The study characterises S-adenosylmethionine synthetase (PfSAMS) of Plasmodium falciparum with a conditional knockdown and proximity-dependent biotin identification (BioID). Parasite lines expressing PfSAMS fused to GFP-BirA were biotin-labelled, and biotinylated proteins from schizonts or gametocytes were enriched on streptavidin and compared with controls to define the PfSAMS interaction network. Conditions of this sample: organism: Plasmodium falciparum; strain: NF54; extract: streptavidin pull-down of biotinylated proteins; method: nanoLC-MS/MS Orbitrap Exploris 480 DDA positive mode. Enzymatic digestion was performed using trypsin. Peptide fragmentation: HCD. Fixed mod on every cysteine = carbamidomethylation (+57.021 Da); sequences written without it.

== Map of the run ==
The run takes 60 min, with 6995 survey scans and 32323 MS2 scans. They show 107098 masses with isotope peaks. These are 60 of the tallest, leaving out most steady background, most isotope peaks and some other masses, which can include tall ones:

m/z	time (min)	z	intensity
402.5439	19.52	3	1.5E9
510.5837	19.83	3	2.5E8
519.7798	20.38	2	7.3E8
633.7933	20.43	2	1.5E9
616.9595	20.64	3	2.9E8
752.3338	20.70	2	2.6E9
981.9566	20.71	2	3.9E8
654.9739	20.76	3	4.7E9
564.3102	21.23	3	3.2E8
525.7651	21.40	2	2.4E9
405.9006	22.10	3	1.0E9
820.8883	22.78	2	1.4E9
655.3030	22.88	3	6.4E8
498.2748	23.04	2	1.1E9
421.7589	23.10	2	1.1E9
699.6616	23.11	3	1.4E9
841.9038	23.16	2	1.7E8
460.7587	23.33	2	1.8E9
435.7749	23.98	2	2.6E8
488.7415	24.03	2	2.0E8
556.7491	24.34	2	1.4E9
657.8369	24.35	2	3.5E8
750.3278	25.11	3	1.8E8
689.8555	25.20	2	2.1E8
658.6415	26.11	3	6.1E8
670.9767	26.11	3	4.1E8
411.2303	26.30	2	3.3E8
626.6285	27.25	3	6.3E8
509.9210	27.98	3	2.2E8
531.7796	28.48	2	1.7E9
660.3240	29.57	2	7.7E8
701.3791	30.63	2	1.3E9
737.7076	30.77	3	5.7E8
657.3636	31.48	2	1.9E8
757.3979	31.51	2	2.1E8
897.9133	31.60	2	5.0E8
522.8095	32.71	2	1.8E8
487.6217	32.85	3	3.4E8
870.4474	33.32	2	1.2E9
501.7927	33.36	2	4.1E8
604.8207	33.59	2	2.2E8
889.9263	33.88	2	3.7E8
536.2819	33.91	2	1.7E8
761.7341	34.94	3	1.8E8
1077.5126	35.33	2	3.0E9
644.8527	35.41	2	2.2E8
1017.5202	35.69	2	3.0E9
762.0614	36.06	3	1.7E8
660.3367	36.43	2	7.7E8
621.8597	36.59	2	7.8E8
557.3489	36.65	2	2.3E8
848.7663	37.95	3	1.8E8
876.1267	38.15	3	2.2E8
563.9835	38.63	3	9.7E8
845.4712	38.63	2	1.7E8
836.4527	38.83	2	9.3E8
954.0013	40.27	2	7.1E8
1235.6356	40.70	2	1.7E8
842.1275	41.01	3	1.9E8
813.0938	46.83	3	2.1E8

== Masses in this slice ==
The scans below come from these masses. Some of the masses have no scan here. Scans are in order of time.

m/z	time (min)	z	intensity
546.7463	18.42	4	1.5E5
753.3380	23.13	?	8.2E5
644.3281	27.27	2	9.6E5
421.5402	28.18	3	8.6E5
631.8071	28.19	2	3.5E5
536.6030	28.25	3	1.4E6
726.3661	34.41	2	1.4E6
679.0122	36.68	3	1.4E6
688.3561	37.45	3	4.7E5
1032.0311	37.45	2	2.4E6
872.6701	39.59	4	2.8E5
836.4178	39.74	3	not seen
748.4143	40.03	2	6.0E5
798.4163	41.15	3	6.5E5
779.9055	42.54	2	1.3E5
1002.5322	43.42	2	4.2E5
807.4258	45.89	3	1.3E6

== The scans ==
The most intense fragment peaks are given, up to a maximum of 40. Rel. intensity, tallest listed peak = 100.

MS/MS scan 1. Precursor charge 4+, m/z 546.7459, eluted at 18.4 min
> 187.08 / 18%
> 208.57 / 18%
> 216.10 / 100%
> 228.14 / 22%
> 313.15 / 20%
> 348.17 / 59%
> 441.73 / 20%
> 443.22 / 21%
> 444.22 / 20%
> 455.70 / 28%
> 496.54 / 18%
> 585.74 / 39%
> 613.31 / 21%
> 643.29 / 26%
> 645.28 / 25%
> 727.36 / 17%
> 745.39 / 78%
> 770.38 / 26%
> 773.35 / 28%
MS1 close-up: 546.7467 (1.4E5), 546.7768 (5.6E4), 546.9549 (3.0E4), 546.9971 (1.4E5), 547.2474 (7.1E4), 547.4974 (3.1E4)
First choice: SQVQNTNELMEHQSDHMR [90%]
Matched peaks:
b2: 216.10
b4: 443.22
y7++: 455.70
y9++: 585.74
y5: 645.28
y6: 773.35

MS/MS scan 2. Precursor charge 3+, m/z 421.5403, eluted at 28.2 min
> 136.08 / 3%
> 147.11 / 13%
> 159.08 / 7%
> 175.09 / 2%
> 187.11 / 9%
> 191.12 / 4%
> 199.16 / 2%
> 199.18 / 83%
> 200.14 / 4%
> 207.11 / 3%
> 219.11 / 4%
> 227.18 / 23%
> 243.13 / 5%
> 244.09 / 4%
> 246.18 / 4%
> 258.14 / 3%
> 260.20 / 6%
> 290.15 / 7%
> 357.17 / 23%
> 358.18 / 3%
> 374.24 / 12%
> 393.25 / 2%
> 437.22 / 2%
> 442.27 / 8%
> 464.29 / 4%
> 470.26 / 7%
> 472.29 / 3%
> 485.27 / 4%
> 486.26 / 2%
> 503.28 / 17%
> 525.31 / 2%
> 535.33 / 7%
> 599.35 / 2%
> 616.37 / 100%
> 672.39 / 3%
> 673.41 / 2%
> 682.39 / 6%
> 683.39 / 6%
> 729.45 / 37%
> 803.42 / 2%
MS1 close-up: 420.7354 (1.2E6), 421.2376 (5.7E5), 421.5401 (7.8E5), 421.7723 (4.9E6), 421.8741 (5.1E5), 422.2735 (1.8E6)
First choice: MDVNMFHIQK [90%]
Matched peaks:
y1: 147.11
y2-NH3: 258.14
y4: 525.31
y5: 672.39
y6: 803.42

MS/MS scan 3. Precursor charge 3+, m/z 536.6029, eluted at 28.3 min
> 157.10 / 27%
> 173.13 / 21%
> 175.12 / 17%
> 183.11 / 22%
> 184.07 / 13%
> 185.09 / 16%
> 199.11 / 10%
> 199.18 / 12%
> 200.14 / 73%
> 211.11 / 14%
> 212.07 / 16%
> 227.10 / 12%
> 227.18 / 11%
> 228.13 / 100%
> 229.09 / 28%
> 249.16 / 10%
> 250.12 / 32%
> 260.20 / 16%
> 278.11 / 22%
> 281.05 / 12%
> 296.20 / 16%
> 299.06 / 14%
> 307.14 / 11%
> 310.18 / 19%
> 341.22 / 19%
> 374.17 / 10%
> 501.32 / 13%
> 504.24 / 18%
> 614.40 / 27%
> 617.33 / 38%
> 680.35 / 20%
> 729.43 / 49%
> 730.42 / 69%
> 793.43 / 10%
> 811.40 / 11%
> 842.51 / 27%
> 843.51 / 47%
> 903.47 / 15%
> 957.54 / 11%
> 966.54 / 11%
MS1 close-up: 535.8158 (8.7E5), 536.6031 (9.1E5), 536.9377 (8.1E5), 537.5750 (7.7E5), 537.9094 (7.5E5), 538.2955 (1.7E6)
First choice: SPEFMLNQTHLYK [90%]
Matched peaks:
a2: 157.10
b2: 185.09
y2: 310.18
y7: 903.47
Probably mixed in: NNLDLNVIR, charge 2, m/z 535.80; its peaks: y1 175.12, b2 229.09, y4 501.32, y5 614.40, y6 729.43, y7 842.51

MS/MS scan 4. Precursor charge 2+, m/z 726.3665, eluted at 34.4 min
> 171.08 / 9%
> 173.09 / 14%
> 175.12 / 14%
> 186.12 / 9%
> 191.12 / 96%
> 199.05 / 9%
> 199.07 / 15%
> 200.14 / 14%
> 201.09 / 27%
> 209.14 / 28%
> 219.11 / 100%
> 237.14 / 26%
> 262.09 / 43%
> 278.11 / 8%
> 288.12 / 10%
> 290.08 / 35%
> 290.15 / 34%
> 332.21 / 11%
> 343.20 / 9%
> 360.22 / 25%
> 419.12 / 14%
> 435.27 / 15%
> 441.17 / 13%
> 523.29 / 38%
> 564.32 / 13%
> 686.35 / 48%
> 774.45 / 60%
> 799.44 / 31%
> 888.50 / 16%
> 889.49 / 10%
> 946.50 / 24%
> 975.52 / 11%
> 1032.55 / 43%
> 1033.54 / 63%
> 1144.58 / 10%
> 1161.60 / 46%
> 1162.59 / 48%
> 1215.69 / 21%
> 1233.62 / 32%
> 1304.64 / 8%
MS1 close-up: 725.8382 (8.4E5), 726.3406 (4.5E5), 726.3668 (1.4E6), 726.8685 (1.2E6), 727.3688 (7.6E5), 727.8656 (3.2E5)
First choice: FAAESFLYYNVK [99%]
Matched peaks:
int AE-CO: 173.09
a2: 191.12
int AE: 201.09
b2: 219.11
int YN: 278.11
b3: 290.15
y3-NH3: 343.20
y3: 360.22
y4: 523.29
y5: 686.35
y6: 799.44
y7: 946.50
y8: 1033.54
y9-H2O: 1144.58
y9: 1162.59
y10: 1233.62
y11: 1304.64

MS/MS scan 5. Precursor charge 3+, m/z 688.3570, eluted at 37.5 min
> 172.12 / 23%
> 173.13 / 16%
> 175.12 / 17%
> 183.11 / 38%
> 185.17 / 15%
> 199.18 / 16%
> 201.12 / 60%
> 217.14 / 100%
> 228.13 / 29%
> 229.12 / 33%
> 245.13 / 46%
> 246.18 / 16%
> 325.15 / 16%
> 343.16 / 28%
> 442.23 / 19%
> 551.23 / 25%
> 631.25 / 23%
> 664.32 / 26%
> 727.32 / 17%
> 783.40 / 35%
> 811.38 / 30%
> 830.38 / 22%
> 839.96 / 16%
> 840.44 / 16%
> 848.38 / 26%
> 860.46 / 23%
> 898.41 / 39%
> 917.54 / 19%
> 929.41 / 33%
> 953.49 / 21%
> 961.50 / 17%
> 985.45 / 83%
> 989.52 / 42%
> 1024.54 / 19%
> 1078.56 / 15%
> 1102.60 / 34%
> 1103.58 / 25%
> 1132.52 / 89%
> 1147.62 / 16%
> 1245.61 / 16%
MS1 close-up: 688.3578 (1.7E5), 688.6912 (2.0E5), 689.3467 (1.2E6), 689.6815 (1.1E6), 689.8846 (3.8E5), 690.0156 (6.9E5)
First choice: EVNVENYLLECNNIIVK [99%]
Matched peaks:
a2: 201.12
b2: 229.12
y2: 246.18
b3-H2O: 325.15
b3: 343.16
b4: 442.23
b7-H2O: 830.38
b7: 848.38
y7: 860.46
y8: 989.52
y9: 1102.60
Probably mixed in: MLFSSFLESCR, charge 2, m/z 688.82; its peaks: y1 175.12, b2 245.13, y4 551.23, y5 664.32, y6 811.38, y7 898.41, y8 985.45, y9 1132.52

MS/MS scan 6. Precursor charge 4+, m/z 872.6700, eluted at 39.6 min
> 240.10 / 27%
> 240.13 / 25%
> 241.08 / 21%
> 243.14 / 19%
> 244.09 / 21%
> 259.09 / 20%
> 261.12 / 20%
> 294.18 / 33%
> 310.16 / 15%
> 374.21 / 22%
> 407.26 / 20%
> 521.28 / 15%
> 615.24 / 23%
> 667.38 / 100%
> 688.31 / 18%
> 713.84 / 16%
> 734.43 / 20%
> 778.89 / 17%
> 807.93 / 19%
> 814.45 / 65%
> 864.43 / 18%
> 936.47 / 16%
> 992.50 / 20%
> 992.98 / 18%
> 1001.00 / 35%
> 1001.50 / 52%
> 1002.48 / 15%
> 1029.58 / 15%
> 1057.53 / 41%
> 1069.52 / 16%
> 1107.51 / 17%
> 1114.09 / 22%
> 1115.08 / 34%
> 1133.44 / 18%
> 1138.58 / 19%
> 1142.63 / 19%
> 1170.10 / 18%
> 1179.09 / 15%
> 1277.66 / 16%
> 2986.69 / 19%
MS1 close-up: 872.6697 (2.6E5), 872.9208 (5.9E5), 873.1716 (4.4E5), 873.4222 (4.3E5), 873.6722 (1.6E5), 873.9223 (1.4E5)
First choice: EKEDMNEQEQLLEEEEVDKNTLFPYLFK [90%]
Matched peaks:
b2-H2O: 240.13
int EE-H2O: 241.08
int NE: 244.09
int EE: 259.09
int PY: 261.12
y2: 294.18
int PYL: 374.21
y3: 407.26
int LFPY: 521.28
b5-H2O: 615.24
y5: 667.38
y6: 814.45
y15++: 936.47
y16-NH3++: 992.50
y16++: 1001.00
y16++ iso1: 1001.50
y17++: 1057.53
y18++: 1114.09
b9: 1133.44
y9: 1142.63

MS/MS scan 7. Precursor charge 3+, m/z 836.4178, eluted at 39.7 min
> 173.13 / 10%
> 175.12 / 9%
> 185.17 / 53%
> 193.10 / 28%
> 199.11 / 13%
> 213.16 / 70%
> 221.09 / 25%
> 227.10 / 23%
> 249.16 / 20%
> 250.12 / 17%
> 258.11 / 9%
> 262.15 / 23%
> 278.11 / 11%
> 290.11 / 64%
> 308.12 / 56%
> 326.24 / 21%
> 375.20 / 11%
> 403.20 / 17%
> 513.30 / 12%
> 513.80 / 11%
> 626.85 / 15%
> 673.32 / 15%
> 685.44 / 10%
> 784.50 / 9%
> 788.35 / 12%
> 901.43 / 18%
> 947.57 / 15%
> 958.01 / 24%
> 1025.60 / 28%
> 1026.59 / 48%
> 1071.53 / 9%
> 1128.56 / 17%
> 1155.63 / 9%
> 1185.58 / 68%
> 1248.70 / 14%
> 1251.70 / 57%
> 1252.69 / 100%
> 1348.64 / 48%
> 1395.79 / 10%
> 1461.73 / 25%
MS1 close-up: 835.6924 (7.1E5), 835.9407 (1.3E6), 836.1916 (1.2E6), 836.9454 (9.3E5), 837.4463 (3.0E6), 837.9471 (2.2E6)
First choice: PGPYDRPGAGRGYNSIGRGAGFER [30%] or VNSYGTVSTGYTDYDLEQIILR [10%]
More than one sequence is compatible with the scan.
Matched peaks (first sequence):
y1: 175.12
y21++: 1128.56

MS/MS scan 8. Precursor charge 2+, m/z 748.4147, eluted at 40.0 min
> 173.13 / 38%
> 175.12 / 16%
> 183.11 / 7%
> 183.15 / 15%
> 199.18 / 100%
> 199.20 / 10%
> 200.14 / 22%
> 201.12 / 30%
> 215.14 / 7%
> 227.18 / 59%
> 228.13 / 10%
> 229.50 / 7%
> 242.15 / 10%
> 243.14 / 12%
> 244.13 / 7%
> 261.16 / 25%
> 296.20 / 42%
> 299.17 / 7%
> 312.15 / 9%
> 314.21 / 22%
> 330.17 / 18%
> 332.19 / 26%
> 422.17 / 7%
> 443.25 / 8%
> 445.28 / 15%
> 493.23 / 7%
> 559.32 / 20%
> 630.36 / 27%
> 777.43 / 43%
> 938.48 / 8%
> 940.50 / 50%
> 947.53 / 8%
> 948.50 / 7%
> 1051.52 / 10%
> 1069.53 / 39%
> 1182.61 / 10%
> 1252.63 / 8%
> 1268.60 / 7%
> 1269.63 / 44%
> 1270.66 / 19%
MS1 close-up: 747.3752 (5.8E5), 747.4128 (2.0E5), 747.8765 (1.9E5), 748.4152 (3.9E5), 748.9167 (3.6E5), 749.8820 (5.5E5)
First choice: LLSLEYFANIANK [99%]
Matched peaks:
int LS-CO: 173.13
int LS-H2O: 183.11
a2: 199.18
int NI-CO: 200.14
int LS: 201.12
int LE-CO: 215.14
b2: 227.18
int NI: 228.13
int LE: 243.14
y2-NH3: 244.13
y2: 261.16
b3-H2O: 296.20
int ANI: 299.17
int SLE-H2O: 312.15
b3: 314.21
int SLE: 330.17
y3: 332.19
int LSLE: 443.25
y4: 445.28
y5: 559.32
y6: 630.36
y7: 777.43
y8: 940.50
y9-H2O: 1051.52
y9: 1069.53
y10: 1182.61
y11-NH3: 1252.63

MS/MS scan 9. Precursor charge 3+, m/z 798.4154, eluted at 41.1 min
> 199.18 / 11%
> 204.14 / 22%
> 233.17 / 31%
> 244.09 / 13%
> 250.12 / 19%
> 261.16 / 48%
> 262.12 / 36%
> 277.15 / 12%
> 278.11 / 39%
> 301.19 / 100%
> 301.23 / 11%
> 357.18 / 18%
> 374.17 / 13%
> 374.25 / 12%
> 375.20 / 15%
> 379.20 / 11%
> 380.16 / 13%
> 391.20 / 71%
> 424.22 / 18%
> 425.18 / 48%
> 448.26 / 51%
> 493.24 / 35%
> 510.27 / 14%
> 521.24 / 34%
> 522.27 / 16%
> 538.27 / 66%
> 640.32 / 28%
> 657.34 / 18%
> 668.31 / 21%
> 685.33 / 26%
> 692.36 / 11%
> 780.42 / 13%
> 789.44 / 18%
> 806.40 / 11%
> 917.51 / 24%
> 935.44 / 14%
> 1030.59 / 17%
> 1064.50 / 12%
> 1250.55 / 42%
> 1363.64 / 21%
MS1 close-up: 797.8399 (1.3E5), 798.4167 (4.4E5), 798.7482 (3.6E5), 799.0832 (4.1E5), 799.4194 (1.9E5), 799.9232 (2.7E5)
First choice: KFESSINEEGELIQDIIFPGK [99%]
Matched peaks:
y2: 204.14
y3: 301.19
int INE: 357.18
y4: 448.26
b6: 692.36
y7: 789.44
b7: 806.40
y8: 917.51
b8: 935.44
y9: 1030.59
b9: 1064.50
b11: 1250.55
b12: 1363.64

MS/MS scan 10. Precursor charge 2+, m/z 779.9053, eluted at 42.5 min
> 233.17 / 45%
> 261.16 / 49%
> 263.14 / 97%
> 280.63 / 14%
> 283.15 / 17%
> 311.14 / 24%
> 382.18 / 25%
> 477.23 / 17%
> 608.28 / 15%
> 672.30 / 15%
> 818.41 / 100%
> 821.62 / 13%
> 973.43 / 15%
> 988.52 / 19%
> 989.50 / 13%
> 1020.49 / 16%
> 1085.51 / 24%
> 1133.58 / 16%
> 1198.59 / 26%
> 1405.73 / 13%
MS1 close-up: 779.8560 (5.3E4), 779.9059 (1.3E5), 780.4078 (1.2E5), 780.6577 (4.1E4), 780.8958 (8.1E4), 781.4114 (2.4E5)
First choice: FLYFAVPLMSQDK [90%]
Matched peaks:
a2: 233.17
b2: 261.16
int YF-CO: 283.15
int YF: 311.14
int YFA: 382.18
y4: 477.23
y5: 608.28
y7: 818.41
y9: 988.52

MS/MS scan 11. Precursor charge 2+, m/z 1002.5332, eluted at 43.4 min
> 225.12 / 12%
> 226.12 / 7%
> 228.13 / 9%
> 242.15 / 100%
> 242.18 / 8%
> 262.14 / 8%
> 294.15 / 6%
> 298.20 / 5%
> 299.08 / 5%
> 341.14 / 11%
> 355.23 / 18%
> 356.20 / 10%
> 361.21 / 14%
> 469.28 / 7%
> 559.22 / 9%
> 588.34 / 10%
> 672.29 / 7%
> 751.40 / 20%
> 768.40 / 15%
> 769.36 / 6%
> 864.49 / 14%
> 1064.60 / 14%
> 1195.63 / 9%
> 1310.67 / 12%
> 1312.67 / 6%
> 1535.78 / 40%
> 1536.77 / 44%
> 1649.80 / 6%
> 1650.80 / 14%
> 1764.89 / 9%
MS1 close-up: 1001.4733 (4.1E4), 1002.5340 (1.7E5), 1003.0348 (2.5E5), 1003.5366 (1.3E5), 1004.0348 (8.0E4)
First choice: IQLNPQDMSIIYNIVDK [99%]
Matched peaks:
b2-NH3: 225.12
int PQ: 226.12
int LN: 228.13
b2: 242.15
y2: 262.14
int PQD: 341.14
b3: 355.23
int QLN: 356.20
y3: 361.21
b4: 469.28
int PQDMS: 559.22
y5: 588.34
y6: 751.40
y13++: 768.40
y7: 864.49
y9: 1064.60
y11: 1310.67
y13: 1535.78
y13 iso1: 1536.77

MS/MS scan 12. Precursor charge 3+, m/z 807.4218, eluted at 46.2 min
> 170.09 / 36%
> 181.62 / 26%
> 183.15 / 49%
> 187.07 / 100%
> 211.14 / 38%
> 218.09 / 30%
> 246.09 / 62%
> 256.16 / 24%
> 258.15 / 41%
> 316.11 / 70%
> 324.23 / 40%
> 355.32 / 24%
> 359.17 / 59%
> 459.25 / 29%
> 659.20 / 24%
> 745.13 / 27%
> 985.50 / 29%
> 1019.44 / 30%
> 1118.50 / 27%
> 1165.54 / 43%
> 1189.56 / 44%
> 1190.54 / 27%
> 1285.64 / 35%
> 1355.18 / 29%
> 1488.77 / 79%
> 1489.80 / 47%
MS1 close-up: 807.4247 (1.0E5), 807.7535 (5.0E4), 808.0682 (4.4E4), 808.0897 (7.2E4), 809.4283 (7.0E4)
First choice: no confident match

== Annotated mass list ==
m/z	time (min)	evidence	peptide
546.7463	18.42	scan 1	SQVQNTNELMEHQSDHMR
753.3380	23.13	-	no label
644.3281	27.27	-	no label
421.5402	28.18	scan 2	MDVNMFHIQK
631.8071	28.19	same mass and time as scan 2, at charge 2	MDVNMFHIQK
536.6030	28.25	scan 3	SPEFMLNQTHLYK
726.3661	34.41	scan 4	FAAESFLYYNVK
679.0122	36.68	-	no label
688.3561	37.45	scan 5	EVNVENYLLECNNIIVK
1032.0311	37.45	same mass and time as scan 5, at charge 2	EVNVENYLLECNNIIVK
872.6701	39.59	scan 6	EKEDMNEQEQLLEEEEVDKNTLFPYLFK
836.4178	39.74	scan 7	PGPYDRPGAGRGYNSIGRGAGFER (only a guess)
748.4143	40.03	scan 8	LLSLEYFANIANK
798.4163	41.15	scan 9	KFESSINEEGELIQDIIFPGK
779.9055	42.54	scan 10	FLYFAVPLMSQDK
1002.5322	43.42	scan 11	IQLNPQDMSIIYNIVDK
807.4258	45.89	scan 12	no label